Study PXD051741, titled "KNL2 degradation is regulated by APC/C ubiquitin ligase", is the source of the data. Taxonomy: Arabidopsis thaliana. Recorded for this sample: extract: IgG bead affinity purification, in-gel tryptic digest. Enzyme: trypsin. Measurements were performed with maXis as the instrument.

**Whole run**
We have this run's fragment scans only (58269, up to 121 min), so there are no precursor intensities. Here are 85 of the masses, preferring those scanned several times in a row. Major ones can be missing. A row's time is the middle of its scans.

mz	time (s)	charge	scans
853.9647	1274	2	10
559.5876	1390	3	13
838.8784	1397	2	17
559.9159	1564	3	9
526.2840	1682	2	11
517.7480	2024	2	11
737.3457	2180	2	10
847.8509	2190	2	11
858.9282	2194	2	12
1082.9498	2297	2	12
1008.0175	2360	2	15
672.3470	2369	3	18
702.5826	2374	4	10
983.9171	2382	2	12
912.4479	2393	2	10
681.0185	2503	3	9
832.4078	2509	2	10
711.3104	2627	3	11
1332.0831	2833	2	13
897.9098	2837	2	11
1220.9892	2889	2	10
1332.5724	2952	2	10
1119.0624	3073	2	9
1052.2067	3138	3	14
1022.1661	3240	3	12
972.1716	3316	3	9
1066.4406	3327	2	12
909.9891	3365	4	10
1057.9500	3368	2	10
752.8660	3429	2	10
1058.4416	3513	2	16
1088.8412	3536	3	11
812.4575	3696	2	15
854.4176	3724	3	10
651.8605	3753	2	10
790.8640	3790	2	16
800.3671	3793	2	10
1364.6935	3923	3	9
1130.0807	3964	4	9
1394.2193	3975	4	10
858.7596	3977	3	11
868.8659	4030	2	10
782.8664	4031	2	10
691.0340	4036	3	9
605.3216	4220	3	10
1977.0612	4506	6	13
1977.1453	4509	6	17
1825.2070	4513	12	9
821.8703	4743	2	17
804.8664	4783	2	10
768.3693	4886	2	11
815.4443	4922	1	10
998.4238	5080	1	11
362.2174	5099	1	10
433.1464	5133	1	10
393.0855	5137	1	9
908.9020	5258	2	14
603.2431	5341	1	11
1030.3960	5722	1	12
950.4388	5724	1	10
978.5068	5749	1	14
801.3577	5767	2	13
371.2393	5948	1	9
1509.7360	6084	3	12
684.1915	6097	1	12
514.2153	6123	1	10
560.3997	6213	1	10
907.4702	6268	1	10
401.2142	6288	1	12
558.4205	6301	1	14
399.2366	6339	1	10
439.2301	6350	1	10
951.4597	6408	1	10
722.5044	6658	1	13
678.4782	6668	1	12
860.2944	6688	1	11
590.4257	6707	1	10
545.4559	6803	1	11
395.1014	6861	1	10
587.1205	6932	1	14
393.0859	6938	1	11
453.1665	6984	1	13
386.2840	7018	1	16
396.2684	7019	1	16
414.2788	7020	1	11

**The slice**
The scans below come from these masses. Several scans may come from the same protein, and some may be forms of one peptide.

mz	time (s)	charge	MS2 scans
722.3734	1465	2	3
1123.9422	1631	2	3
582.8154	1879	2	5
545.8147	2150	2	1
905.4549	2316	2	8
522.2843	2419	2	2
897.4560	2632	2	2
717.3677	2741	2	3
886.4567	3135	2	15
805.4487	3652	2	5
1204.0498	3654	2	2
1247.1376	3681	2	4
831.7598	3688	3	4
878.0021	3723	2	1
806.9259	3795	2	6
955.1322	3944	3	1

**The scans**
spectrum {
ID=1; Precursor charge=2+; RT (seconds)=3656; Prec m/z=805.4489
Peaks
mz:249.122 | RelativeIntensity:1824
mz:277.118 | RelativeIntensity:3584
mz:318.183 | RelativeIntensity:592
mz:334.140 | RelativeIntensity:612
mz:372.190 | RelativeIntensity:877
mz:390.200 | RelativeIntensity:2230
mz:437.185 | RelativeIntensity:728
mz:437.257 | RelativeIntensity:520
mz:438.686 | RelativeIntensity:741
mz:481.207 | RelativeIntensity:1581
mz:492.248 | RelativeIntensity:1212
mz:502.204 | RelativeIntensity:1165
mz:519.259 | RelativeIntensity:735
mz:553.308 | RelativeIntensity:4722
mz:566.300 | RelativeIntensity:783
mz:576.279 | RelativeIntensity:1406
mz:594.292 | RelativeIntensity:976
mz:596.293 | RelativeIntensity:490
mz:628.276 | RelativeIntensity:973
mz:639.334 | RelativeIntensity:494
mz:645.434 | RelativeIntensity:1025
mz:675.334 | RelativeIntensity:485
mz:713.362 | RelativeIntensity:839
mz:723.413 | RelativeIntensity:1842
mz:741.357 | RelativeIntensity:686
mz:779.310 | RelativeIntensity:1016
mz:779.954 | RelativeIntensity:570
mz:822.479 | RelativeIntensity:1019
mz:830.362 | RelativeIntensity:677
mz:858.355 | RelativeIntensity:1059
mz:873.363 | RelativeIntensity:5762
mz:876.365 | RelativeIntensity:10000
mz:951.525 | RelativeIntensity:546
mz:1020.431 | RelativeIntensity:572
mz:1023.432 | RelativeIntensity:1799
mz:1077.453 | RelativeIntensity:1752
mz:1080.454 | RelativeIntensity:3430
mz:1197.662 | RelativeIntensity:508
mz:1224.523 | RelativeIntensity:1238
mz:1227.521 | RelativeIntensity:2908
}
Assignment: LLGEFDLVGIPPSPR
Confidence: 0.90
Runners-up: -
Protein: Heat shock 70 kDa protein 10, mitochondrial (HSP70-10, Q9LDZ0)
Fragment ions: 553.308 [y5], 675.334 [b6], 723.413 [y7], 822.479 [y8], 1197.662 [y11]

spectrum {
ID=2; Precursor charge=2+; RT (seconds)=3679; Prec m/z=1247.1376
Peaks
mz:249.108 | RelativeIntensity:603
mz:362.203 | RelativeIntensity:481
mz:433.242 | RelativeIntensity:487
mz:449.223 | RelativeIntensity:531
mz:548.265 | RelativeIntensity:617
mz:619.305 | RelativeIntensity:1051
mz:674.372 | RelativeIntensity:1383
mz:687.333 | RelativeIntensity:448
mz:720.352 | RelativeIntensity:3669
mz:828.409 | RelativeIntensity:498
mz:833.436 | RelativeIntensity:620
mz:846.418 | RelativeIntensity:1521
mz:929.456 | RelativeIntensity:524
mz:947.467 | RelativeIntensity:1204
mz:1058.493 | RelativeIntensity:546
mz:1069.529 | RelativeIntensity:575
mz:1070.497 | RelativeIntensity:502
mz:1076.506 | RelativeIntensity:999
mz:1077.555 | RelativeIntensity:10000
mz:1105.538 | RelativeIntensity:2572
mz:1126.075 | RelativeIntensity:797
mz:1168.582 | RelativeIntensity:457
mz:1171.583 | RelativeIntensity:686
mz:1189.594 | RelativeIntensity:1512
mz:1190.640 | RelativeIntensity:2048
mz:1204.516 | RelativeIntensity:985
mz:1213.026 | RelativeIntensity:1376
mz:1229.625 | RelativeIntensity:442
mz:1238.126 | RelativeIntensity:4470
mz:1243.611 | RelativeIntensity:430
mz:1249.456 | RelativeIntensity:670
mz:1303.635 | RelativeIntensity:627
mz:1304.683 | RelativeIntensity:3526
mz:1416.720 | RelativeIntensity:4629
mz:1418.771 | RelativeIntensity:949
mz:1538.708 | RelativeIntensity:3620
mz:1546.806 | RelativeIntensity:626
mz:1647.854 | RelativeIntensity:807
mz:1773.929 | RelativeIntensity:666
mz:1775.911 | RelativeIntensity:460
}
Assignment: IELSSTSQTEINLPFITADASGAK
Confidence: 0.99
Runners-up: -
Protein: Heat shock 70 kDa protein 10, mitochondrial (HSP70-10, Q9LDZ0)
Fragment ions: 362.203 [y4], 433.242 [y5], 548.265 [y6], 619.305 [y7], 720.352 [y8], 828.409 [b8-H2O], 833.436 [y9], 846.418 [b8], 929.456 [b9-H2O], 947.467 [b9], 1058.493 [b10-H2O], 1069.529 [y21 2+], 1076.506 [b10], 1077.555 [y11], 1126.075 [y22 2+], 1171.583 [b11-H2O], 1189.594 [b11], 1190.640 [y12], 1238.126 [prec-H2O 2+], 1303.635 [b12], 1304.683 [y13], 1416.720 [b13], 1546.806 [y15], 1647.854 [y16], 1773.929 [b16], 1775.911 [y17]

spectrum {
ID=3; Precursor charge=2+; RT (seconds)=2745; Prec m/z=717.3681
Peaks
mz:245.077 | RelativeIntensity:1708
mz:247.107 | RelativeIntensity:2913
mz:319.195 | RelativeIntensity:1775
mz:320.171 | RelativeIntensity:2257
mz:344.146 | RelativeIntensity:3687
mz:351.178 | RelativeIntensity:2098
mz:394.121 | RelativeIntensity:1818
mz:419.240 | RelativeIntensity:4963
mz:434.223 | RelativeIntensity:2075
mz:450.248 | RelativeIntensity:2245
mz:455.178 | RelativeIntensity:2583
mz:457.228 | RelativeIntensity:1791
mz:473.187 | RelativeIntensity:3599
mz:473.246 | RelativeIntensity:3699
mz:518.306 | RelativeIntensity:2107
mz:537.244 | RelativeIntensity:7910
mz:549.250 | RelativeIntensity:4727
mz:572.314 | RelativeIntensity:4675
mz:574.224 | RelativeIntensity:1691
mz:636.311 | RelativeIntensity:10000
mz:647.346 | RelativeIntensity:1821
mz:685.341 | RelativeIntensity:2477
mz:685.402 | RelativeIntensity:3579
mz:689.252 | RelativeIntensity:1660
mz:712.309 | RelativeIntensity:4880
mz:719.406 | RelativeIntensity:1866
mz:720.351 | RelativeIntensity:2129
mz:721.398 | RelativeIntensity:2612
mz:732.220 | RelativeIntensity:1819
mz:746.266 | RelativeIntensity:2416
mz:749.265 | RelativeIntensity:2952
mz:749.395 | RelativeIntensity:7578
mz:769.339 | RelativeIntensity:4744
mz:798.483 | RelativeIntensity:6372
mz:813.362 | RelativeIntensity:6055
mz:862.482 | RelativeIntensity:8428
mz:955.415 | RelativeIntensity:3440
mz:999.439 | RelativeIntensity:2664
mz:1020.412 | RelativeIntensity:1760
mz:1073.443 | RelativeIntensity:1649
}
Assignment: EVDEVLLVGGM(ox)TR
Confidence: 0.99
Runners-up: -
Protein: Heat shock 70 kDa protein 10, mitochondrial (HSP70-10, Q9LDZ0) (or a close relative)
Fragment ions: 344.146 [b3], 455.178 [b4-H2O], 457.228 [int DEVL], 473.187 [b4], 473.246 [y5-CH4SO], 537.244 [y5], 572.314 [y6-CH4SO], 636.311 [y6], 685.341 [b6], 685.402 [y7-CH4SO], 749.395 [y7], 798.483 [y8-CH4SO], 862.482 [y8]

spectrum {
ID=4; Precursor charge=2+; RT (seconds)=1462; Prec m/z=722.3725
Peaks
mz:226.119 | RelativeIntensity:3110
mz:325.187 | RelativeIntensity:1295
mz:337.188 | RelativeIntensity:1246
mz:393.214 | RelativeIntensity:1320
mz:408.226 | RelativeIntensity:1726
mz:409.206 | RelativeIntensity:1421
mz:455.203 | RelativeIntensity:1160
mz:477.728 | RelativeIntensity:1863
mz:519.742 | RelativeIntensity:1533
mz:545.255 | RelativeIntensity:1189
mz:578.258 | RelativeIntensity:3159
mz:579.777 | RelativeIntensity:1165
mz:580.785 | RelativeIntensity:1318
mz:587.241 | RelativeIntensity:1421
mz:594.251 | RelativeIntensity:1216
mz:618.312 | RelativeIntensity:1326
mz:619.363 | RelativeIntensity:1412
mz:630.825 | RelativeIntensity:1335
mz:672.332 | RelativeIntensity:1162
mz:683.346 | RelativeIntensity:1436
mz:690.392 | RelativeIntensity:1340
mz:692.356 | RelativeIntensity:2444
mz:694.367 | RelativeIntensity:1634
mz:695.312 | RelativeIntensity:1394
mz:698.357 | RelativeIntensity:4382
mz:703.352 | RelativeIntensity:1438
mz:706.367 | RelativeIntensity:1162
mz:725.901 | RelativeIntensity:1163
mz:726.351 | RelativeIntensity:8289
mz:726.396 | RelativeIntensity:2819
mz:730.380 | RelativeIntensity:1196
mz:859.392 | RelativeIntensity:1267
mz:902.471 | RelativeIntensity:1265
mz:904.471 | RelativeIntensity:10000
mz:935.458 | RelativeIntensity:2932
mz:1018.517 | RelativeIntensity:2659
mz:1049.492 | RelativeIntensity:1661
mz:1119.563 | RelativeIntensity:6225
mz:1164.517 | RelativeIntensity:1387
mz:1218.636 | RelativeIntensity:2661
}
Assignment: (+26)-QAVTNPTNTVSGTK
Confidence: 0.35
Runners-up: -
Protein: Heat shock 70 kDa protein 10, mitochondrial (HSP70-10, Q9LDZ0), if the peptide is right
Fragment ions: 226.119 [b2], 325.187 [b3], 408.226 [b4-H2O], 409.206 [b4-NH3], 706.367 [y7], 904.471 [y9], 935.458 [b9-H2O], 1018.517 [y10], 1119.563 [y11], 1218.636 [y12]

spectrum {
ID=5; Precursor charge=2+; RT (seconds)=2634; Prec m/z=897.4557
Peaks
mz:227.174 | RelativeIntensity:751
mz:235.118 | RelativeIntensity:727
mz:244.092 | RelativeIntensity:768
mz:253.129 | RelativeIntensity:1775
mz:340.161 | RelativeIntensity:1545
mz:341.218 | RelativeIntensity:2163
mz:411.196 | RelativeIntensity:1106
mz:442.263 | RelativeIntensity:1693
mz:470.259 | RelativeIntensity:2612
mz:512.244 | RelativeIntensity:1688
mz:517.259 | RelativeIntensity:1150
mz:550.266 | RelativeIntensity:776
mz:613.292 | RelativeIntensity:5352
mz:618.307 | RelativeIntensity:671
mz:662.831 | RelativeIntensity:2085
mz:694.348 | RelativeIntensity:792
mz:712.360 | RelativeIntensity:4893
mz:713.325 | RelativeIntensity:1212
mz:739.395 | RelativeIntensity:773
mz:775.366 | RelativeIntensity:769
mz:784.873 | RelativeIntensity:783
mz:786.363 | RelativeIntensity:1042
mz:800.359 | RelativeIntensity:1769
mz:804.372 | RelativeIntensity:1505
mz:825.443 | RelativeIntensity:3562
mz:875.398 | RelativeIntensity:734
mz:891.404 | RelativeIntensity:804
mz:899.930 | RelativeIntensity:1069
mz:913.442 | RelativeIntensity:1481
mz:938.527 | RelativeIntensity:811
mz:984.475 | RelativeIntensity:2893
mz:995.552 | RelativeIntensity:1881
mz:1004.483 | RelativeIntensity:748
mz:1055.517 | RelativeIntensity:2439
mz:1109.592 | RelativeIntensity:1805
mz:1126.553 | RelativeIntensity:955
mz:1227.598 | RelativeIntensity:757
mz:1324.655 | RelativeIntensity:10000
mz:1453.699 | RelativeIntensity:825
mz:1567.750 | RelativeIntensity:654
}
Assignment: IINEPTAAALSYGMTNK
Confidence: 0.99
Runners-up: -
Protein: Heat shock 70 kDa protein 10, mitochondrial (HSP70-10, Q9LDZ0)
Fragment ions: 227.174 [b2], 244.092 [int NE], 341.218 [b3], 442.263 [a4], 470.259 [b4], 550.266 [y5], 662.831 [y13 2+], 713.325 [y6], 739.395 [b7], 775.366 [y15-H2O 2+], 800.359 [y7], 913.442 [y8], 984.475 [y9], 1055.517 [y10], 1126.553 [y11], 1227.598 [y12], 1324.655 [y13], 1453.699 [y14], 1567.750 [y15]

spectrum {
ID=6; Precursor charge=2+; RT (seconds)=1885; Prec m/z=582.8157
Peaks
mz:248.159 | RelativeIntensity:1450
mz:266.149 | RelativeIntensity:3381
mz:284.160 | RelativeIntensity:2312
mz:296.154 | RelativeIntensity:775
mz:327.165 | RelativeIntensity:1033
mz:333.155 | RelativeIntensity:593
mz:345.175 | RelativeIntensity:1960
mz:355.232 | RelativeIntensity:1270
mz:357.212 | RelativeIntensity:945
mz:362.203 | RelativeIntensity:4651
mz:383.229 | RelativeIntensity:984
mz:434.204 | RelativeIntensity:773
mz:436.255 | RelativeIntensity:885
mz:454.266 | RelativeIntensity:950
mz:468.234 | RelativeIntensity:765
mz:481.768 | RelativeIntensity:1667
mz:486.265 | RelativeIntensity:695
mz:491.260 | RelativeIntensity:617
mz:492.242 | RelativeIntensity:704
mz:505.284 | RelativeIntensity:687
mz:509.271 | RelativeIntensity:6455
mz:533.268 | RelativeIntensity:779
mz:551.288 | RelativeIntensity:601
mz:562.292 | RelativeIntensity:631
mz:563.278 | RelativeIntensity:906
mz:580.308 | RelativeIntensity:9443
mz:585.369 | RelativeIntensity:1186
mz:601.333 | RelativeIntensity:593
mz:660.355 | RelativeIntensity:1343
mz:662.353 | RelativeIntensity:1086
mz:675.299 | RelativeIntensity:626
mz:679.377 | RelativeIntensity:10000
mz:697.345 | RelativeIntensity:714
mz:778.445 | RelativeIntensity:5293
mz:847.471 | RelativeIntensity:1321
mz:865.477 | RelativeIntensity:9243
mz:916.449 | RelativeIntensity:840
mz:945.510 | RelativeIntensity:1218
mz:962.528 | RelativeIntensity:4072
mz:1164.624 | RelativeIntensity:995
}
Assignment: TTPSVVAFNTK
Confidence: 0.99
Runners-up: -
Protein: Heat shock 70 kDa protein 10, mitochondrial (HSP70-10, Q9LDZ0)
Fragment ions: 248.159 [y2], 266.149 [int PSV-H2O], 284.160 [int PSV], 333.155 [int AFN], 345.175 [y3-NH3], 357.212 [int SVVA], 362.203 [y3], 383.229 [int PSVV], 434.204 [int AFNT], 454.266 [int PSVVA], 481.768 [y9 2+], 491.260 [y4-H2O], 492.242 [y4-NH3], 509.271 [y4], 562.292 [y5-H2O], 563.278 [y5-NH3], 580.308 [y5], 601.333 [int PSVVAF], 662.353 [y6-NH3], 679.377 [y6], 778.445 [y7], 847.471 [y8-H2O], 865.477 [y8], 945.510 [y9-NH3], 962.528 [y9], 1164.624 [prec]

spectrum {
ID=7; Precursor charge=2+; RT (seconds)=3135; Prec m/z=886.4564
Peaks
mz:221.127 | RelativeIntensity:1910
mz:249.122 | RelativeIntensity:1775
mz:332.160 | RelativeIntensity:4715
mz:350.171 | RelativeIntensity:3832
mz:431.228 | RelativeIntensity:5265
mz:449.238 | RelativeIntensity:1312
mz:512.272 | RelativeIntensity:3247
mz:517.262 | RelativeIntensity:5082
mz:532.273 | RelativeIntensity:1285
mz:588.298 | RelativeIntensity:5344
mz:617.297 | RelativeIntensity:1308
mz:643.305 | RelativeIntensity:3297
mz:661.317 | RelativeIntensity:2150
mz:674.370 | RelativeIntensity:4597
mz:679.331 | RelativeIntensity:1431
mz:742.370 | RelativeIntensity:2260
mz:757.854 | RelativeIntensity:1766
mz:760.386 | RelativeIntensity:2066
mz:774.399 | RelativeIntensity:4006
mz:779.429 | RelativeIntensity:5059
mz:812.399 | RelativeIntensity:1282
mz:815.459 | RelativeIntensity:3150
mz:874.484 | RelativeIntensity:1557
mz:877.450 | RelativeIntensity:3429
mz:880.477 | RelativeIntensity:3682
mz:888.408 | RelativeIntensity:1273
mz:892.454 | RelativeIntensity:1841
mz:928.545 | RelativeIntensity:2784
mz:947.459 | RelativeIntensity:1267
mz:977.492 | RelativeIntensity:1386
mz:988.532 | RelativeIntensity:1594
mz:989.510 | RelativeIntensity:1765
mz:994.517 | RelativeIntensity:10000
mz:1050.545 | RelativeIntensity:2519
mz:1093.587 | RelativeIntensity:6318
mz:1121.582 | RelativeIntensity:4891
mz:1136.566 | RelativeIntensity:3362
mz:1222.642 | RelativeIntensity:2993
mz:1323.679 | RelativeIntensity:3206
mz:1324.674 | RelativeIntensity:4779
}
Assignment: SEAIDNDVISPAVGSGIK
Confidence: 0.30
Runners-up: FVSTGGLETTKEFVEK (prob. 0.15)
The evidence is split between these peptides.
Protein: Kinetochore-associated protein KNL-2 homolog (KNL2, F4KCE9), if the peptide is right
Fragment ions for the leading candidate: 815.459 [y9], 877.450 [prec-H2O 2+], 928.545 [y10]

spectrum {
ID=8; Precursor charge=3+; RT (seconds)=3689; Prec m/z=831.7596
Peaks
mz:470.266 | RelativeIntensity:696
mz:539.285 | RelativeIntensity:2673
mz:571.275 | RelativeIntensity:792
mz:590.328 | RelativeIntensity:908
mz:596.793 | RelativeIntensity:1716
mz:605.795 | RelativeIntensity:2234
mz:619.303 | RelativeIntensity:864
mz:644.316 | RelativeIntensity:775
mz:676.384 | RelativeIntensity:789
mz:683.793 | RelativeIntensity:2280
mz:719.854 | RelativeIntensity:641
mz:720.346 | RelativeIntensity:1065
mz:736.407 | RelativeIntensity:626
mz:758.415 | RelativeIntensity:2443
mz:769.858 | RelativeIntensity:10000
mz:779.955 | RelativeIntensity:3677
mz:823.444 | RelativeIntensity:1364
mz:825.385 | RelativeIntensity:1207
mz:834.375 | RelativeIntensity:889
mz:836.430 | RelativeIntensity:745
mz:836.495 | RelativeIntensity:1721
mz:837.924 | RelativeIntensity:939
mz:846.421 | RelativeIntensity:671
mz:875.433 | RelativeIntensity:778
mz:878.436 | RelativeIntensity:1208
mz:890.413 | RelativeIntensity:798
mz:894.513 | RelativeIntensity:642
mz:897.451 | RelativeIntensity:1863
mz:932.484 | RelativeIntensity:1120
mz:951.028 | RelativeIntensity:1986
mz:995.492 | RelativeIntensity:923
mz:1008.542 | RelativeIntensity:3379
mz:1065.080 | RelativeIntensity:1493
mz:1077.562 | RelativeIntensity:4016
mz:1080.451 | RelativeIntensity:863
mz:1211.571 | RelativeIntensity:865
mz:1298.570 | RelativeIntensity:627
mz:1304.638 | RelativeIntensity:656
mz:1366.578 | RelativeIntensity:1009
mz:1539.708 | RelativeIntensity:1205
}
The same neutral mass as scan 2, at another charge and at about the same time. Recurring here: that scan's b8, y7, y8 and y11.
Assignment: IELSSTSQTEINLPFITADASGAK
Confidence: 0.60
Runners-up: -
Protein: Heat shock 70 kDa protein 10, mitochondrial (HSP70-10, Q9LDZ0), if the peptide is right
Fragment ions: 539.285 [y11 2+], 619.303 [y7], 720.346 [y8], 846.421 [b8], 1077.562 [y11]

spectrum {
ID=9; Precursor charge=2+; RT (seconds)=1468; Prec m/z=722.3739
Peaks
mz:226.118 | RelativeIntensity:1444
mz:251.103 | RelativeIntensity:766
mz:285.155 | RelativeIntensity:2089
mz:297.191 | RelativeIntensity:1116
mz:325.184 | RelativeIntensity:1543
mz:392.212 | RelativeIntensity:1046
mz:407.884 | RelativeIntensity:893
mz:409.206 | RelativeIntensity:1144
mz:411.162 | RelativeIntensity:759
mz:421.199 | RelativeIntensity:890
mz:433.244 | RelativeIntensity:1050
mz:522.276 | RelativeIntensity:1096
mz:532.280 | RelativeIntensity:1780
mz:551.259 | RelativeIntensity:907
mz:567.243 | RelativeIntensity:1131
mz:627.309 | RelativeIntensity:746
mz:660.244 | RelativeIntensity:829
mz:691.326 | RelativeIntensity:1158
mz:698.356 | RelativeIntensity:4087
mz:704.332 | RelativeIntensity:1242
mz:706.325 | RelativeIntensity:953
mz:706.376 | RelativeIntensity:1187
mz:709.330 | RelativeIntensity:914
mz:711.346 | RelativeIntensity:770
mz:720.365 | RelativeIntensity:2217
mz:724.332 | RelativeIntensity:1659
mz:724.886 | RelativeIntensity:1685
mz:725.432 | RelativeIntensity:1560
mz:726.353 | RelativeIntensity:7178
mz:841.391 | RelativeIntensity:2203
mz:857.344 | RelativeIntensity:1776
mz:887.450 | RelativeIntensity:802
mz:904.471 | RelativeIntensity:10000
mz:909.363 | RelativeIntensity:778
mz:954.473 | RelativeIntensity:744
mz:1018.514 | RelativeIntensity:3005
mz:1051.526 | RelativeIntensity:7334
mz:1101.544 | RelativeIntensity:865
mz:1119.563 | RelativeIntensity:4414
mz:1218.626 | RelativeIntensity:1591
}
Assignment: (+26)-QAVTNPTNTVSGTK
Confidence: 0.40
Runners-up: -
Protein: Heat shock 70 kDa protein 10, mitochondrial (HSP70-10, Q9LDZ0), if the peptide is right
Fragment ions: 226.118 [b2], 297.191 [a3], 325.184 [b3], 392.212 [y4], 409.206 [b4-NH3], 706.376 [y7], 720.365 [b7-H2O], 887.450 [y9-NH3], 904.471 [y9], 1018.514 [y10], 1101.544 [y11-H2O], 1119.563 [y11], 1218.626 [y12]

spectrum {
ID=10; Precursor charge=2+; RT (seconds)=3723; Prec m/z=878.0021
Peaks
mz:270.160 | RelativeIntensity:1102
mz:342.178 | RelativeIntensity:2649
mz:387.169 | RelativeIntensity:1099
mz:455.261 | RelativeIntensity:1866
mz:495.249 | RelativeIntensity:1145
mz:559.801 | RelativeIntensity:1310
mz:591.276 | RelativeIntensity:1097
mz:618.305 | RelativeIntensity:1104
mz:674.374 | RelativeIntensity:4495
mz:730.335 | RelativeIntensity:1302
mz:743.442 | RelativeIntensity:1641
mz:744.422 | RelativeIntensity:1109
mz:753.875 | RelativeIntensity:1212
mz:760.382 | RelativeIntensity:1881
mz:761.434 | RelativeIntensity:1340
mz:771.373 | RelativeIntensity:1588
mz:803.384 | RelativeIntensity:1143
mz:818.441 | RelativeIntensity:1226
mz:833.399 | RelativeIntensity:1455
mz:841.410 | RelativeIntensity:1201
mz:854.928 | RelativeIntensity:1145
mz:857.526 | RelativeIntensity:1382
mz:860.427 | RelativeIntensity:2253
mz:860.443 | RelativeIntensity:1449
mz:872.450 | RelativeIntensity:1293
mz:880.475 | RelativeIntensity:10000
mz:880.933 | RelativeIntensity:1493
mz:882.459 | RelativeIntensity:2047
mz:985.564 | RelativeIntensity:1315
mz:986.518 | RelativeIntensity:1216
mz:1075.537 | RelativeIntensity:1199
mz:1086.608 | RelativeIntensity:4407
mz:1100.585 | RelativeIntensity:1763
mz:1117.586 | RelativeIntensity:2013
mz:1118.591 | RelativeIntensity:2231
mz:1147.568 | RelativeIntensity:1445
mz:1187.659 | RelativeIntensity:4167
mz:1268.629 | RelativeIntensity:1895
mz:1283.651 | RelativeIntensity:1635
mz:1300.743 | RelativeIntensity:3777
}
Assignment: VQNILTTELPLLASSR
Confidence: 0.90
Runners-up: -
Protein: hypothetical protein (AT9943_LOCUS9062, A0A7G2EEZ2)
Fragment ions: 342.178 [b3], 455.261 [b4], 743.442 [y7], 882.459 [b8-NH3], 985.564 [y9], 1086.608 [y10], 1187.659 [y11], 1300.743 [y12]

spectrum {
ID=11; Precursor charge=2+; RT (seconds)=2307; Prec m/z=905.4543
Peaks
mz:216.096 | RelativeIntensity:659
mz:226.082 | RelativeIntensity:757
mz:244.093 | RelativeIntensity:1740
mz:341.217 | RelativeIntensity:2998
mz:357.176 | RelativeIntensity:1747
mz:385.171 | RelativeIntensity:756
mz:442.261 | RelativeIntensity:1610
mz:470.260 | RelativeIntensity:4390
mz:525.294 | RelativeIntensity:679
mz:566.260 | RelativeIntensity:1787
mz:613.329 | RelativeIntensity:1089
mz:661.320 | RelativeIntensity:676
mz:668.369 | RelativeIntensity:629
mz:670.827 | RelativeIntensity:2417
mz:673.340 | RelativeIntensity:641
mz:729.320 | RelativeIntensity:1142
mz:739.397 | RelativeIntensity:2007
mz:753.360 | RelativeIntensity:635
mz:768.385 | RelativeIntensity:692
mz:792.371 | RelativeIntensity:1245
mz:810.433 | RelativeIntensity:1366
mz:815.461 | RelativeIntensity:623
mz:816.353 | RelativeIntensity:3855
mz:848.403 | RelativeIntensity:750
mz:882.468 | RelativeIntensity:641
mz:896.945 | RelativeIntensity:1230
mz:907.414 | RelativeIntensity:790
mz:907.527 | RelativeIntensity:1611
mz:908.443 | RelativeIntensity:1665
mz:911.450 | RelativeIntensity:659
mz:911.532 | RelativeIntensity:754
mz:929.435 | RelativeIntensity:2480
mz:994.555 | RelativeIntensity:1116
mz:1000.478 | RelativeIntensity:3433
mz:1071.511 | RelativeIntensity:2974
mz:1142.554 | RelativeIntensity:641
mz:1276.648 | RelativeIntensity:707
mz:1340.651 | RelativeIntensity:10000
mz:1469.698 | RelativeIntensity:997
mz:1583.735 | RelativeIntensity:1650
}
Compared with scan 5, this peptide measures about 16.00 Da heavier. Shared peaks include that scan's b3, b4 and b7. Moved by the same mass: scan 5's y5 to 566.260, y6 to 729.320, y7 to 816.353, y8 to 929.435, y9 to 1000.478.
Assignment: IINEPTAAALSYGM(ox)TNK
Confidence: 0.99
Runners-up: -
Protein: Heat shock 70 kDa protein 10, mitochondrial (HSP70-10, Q9LDZ0)
Fragment ions: 216.096 [int TN], 226.082 [int NE-H2O], 244.093 [int NE], 341.217 [b3], 357.176 [int INE], 470.260 [b4], 566.260 [y5], 670.827 [y13 2+], 729.320 [y6], 739.397 [b7], 792.371 [y15 2+], 810.433 [b8], 816.353 [y7], 896.945 [prec-NH3 2+], 929.435 [y8], 994.555 [b10], 1000.478 [y9], 1071.511 [y10], 1142.554 [y11], 1276.648 [y13-CH4SO], 1340.651 [y13], 1469.698 [y14], 1583.735 [y15]

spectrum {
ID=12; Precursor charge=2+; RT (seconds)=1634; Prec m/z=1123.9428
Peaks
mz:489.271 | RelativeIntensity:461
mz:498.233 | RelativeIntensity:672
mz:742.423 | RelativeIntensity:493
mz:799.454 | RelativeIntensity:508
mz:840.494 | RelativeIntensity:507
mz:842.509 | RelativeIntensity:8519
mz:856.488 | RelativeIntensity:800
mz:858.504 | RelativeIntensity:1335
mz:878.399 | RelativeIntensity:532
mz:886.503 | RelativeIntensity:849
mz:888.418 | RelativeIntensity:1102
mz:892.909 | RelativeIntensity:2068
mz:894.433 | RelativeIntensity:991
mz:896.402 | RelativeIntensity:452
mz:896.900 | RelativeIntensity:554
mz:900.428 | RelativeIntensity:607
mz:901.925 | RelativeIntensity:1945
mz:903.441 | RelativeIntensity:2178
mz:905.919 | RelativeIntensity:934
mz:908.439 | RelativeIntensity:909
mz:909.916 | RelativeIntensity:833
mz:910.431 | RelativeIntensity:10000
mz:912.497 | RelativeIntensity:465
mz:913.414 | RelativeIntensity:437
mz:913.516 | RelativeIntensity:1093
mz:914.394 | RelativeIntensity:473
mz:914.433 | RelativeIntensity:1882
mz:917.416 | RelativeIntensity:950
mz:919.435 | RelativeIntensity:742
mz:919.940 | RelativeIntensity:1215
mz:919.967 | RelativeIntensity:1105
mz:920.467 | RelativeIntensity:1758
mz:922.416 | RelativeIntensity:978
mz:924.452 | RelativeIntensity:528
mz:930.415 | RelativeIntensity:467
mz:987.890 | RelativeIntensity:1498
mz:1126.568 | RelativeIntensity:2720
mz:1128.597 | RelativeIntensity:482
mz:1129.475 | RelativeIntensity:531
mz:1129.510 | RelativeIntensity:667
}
Assignment: SGGAPGAGGESSTEEEDESHDEL
Confidence: 0.60
Runners-up: -
Protein: Heat shock 70 kDa protein BIP2 (BIP2, Q39043), if the peptide is right
Fragment ions: 498.233 [b7], 987.890 [y19 2+]

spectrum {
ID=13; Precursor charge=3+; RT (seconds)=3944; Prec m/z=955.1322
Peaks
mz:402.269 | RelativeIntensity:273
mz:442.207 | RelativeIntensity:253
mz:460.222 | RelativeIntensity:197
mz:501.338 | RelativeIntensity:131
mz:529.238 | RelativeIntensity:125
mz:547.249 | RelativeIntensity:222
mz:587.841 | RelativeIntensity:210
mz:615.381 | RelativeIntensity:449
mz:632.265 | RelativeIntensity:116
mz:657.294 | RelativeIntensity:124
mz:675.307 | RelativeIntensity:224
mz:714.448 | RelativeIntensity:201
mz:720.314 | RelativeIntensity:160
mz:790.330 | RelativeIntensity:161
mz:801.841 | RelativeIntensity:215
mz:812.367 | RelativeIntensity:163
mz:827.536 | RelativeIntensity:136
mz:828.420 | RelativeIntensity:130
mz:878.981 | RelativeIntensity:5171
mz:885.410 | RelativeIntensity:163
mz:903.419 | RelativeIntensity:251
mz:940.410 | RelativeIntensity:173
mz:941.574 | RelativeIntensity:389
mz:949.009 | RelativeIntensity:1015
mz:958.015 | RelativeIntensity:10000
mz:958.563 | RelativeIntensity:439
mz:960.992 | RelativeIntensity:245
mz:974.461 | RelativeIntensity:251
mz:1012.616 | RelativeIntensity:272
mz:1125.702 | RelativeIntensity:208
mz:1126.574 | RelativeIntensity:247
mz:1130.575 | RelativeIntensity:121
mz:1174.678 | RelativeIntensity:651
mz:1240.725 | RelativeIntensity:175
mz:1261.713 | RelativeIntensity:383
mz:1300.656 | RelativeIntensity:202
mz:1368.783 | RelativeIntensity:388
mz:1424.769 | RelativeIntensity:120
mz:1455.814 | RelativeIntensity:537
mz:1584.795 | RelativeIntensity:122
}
Assignment: APNGDAWVEAN(deam)GQQYSPSQIGAFILTK
Confidence: 0.45
Runners-up: APN(deam)GDAWVEANGQQYSPSQIGAFILTK (prob. 0.10)
The site of the modification is ambiguous.
Protein: Heat shock 70 kDa protein 10, mitochondrial (HSP70-10, Q9LDZ0), if the peptide is right
Fragment ions for the leading candidate: 587.841 [y11 2+], 940.410 [b9], 1174.678 [y11], 1261.713 [y12], 1424.769 [y13]

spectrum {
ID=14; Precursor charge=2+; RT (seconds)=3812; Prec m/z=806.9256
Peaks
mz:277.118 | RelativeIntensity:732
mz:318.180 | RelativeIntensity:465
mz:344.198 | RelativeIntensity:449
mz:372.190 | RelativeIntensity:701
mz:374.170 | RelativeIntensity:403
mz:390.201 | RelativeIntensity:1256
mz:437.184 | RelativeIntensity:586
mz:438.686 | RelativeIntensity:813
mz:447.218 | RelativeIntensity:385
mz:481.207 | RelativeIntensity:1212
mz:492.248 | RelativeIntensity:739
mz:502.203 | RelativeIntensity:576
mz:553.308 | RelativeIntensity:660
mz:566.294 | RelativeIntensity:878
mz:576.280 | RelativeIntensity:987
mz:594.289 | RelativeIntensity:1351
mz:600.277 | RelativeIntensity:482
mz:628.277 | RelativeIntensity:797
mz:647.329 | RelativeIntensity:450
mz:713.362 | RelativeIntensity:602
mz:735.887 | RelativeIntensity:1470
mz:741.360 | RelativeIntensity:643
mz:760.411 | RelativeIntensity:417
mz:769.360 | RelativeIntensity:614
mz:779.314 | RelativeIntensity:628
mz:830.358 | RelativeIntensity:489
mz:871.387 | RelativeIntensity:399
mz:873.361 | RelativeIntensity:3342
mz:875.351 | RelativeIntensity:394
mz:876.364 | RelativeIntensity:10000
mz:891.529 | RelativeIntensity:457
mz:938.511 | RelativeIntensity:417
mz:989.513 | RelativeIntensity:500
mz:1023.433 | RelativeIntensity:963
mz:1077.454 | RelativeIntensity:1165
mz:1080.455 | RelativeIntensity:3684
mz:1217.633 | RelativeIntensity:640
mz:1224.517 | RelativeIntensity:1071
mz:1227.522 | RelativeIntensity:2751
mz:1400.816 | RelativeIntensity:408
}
Assignment: HVSLEFKPAAAGTER
Confidence: 0.60
Runners-up: -
Protein: SMAD/FHA domain-containing protein (AN1_LOCUS12731, A0A654FC66), if the peptide is right
Fragment ions: 566.294 [b5], 713.362 [b6], 938.511 [b8]

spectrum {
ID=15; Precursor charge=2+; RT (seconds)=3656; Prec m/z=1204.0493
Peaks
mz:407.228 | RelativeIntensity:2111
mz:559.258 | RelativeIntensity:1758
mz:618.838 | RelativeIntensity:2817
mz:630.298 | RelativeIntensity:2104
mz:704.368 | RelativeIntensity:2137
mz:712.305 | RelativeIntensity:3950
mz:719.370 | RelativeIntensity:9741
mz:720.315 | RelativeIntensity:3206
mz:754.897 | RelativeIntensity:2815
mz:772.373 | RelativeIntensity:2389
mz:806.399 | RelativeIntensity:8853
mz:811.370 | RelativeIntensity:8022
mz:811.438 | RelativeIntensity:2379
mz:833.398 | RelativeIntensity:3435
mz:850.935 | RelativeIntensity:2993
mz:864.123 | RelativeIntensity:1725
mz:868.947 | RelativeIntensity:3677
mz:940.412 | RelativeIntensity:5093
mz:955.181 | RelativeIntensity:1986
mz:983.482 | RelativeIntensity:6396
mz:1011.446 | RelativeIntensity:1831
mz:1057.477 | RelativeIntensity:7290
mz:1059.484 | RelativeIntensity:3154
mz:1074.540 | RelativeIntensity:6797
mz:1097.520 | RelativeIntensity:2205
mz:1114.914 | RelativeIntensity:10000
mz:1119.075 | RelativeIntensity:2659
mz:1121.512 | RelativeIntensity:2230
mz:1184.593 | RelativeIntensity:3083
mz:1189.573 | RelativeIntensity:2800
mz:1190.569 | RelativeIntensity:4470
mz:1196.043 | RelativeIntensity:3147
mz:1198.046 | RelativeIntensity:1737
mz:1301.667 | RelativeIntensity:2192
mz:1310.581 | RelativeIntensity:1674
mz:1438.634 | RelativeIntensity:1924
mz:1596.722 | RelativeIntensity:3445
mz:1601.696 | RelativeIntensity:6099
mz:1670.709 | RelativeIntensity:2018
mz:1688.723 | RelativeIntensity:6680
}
Assignment: APNGDAWVEANGQQYSPSQIGAF
Confidence: 0.90
Runners-up: -
Protein: Heat shock 70 kDa protein 10, mitochondrial (HSP70-10, Q9LDZ0)
Fragment ions: 407.228 [y4], 712.305 [b7], 719.370 [y7], 806.399 [y8], 811.370 [b8], 940.412 [b9], 1011.446 [b10], 1097.520 [y10], 1310.581 [b13], 1438.634 [b14], 1596.722 [y15], 1601.696 [b15], 1670.709 [b16-H2O], 1688.723 [b16]

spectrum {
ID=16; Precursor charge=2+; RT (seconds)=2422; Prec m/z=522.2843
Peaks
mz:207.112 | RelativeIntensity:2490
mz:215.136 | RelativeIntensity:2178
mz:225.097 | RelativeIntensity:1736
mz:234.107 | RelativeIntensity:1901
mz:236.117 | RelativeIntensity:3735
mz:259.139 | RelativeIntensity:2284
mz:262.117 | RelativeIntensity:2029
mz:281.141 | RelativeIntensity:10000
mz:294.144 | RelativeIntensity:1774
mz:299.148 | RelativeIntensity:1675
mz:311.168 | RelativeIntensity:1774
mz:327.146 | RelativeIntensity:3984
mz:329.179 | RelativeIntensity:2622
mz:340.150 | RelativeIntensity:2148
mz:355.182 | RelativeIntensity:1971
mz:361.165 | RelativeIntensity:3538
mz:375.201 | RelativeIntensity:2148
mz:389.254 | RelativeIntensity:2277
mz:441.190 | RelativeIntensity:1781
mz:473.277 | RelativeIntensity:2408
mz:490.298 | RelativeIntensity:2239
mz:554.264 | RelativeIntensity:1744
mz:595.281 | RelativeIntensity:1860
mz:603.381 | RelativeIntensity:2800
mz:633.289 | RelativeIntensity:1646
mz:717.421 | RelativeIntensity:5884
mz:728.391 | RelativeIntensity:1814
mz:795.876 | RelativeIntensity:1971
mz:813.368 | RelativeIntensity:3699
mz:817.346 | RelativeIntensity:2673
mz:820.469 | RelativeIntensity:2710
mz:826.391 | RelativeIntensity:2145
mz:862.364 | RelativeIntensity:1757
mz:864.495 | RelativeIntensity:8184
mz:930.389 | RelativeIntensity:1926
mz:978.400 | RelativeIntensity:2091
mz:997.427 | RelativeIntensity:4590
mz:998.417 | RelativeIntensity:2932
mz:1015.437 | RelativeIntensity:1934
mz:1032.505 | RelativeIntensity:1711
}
Assignment: (ac)-HFNITLTR
Confidence: 0.85
Runners-up: -
Protein: Heat shock 70 kDa protein 10, mitochondrial (HSP70-10, Q9LDZ0)
Fragment ions: 259.139 [y2-NH3], 299.148 [a2], 327.146 [b2], 329.179 [int NIT], 375.201 [int FNI], 389.254 [y3], 441.190 [b3], 473.277 [y4-NH3], 490.298 [y4], 554.264 [b4], 603.381 [y5], 717.421 [y6], 864.495 [y7]

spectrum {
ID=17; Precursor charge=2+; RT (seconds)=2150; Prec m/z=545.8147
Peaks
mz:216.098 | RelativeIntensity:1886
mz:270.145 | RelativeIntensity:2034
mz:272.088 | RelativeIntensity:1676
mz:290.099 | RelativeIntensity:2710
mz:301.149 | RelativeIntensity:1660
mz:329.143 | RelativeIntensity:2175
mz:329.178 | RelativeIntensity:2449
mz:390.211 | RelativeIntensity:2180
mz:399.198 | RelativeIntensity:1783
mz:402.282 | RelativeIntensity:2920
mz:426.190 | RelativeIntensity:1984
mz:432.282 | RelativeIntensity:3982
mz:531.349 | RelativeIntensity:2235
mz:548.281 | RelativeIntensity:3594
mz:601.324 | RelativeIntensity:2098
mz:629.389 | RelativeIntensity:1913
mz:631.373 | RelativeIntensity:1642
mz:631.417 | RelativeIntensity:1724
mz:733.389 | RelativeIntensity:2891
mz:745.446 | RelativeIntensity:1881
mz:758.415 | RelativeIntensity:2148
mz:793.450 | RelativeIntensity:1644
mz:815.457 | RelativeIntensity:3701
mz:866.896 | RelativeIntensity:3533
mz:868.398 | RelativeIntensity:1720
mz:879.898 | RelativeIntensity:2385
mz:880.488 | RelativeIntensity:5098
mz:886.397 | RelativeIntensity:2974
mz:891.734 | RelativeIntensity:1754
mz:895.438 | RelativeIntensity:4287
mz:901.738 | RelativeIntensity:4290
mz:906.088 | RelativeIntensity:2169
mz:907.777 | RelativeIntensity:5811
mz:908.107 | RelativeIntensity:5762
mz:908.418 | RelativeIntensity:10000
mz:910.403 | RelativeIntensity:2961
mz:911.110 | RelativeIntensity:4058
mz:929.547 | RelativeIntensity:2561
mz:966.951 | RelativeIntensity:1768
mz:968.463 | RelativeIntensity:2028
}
Assignment: no reliable match

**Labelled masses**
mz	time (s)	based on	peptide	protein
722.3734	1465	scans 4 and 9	(+26)-QAVTNPTNTVSGTK (only a guess)	HSP70-10, if the peptide is right
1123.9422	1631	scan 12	SGGAPGAGGESSTEEEDESHDEL (uncertain)	BIP2, if the peptide is right
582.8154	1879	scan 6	TTPSVVAFNTK	HSP70-10
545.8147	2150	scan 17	unlabelled	-
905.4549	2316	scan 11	IINEPTAAALSYGM(ox)TNK	HSP70-10
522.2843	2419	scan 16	(ac)-HFNITLTR	HSP70-10
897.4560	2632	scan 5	IINEPTAAALSYGMTNK	HSP70-10
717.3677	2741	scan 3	EVDEVLLVGGM(ox)TR	HSP70-10 (or a close relative)
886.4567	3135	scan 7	SEAIDNDVISPAVGSGIK (only a guess)	KNL2, if the peptide is right
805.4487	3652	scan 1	LLGEFDLVGIPPSPR	HSP70-10
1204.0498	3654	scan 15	APNGDAWVEANGQQYSPSQIGAF	HSP70-10
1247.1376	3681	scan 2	IELSSTSQTEINLPFITADASGAK	HSP70-10
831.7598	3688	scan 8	IELSSTSQTEINLPFITADASGAK (uncertain)	HSP70-10, if the peptide is right
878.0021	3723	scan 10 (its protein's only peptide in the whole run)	VQNILTTELPLLASSR	hypothetical protein (A0A7G2EEZ2) (rests on one peptide)
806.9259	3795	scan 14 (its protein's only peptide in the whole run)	HVSLEFKPAAAGTER (uncertain)	SMAD/FHA domain-containing protein (A0A654FC66), if the peptide is right (rests on one peptide)
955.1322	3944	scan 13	APNGDAWVEAN(deam)GQQYSPSQIGAFILTK (only a guess)	HSP70-10, if the peptide is right

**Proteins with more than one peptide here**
- Scans 1, 2, 3, 5, 6, 11, 15 and 16: 7 peptides of Heat shock 70 kDa protein 10, mitochondrial (HSP70-10, Q9LDZ0). These scans cover residues 90-100, 151-173, 223-239, 320-351, 382-394 and 502-516 of its 682 residues. 1 of the peptides could also come from a close relative. Scans 4, 8, 9 and 13 may belong here too.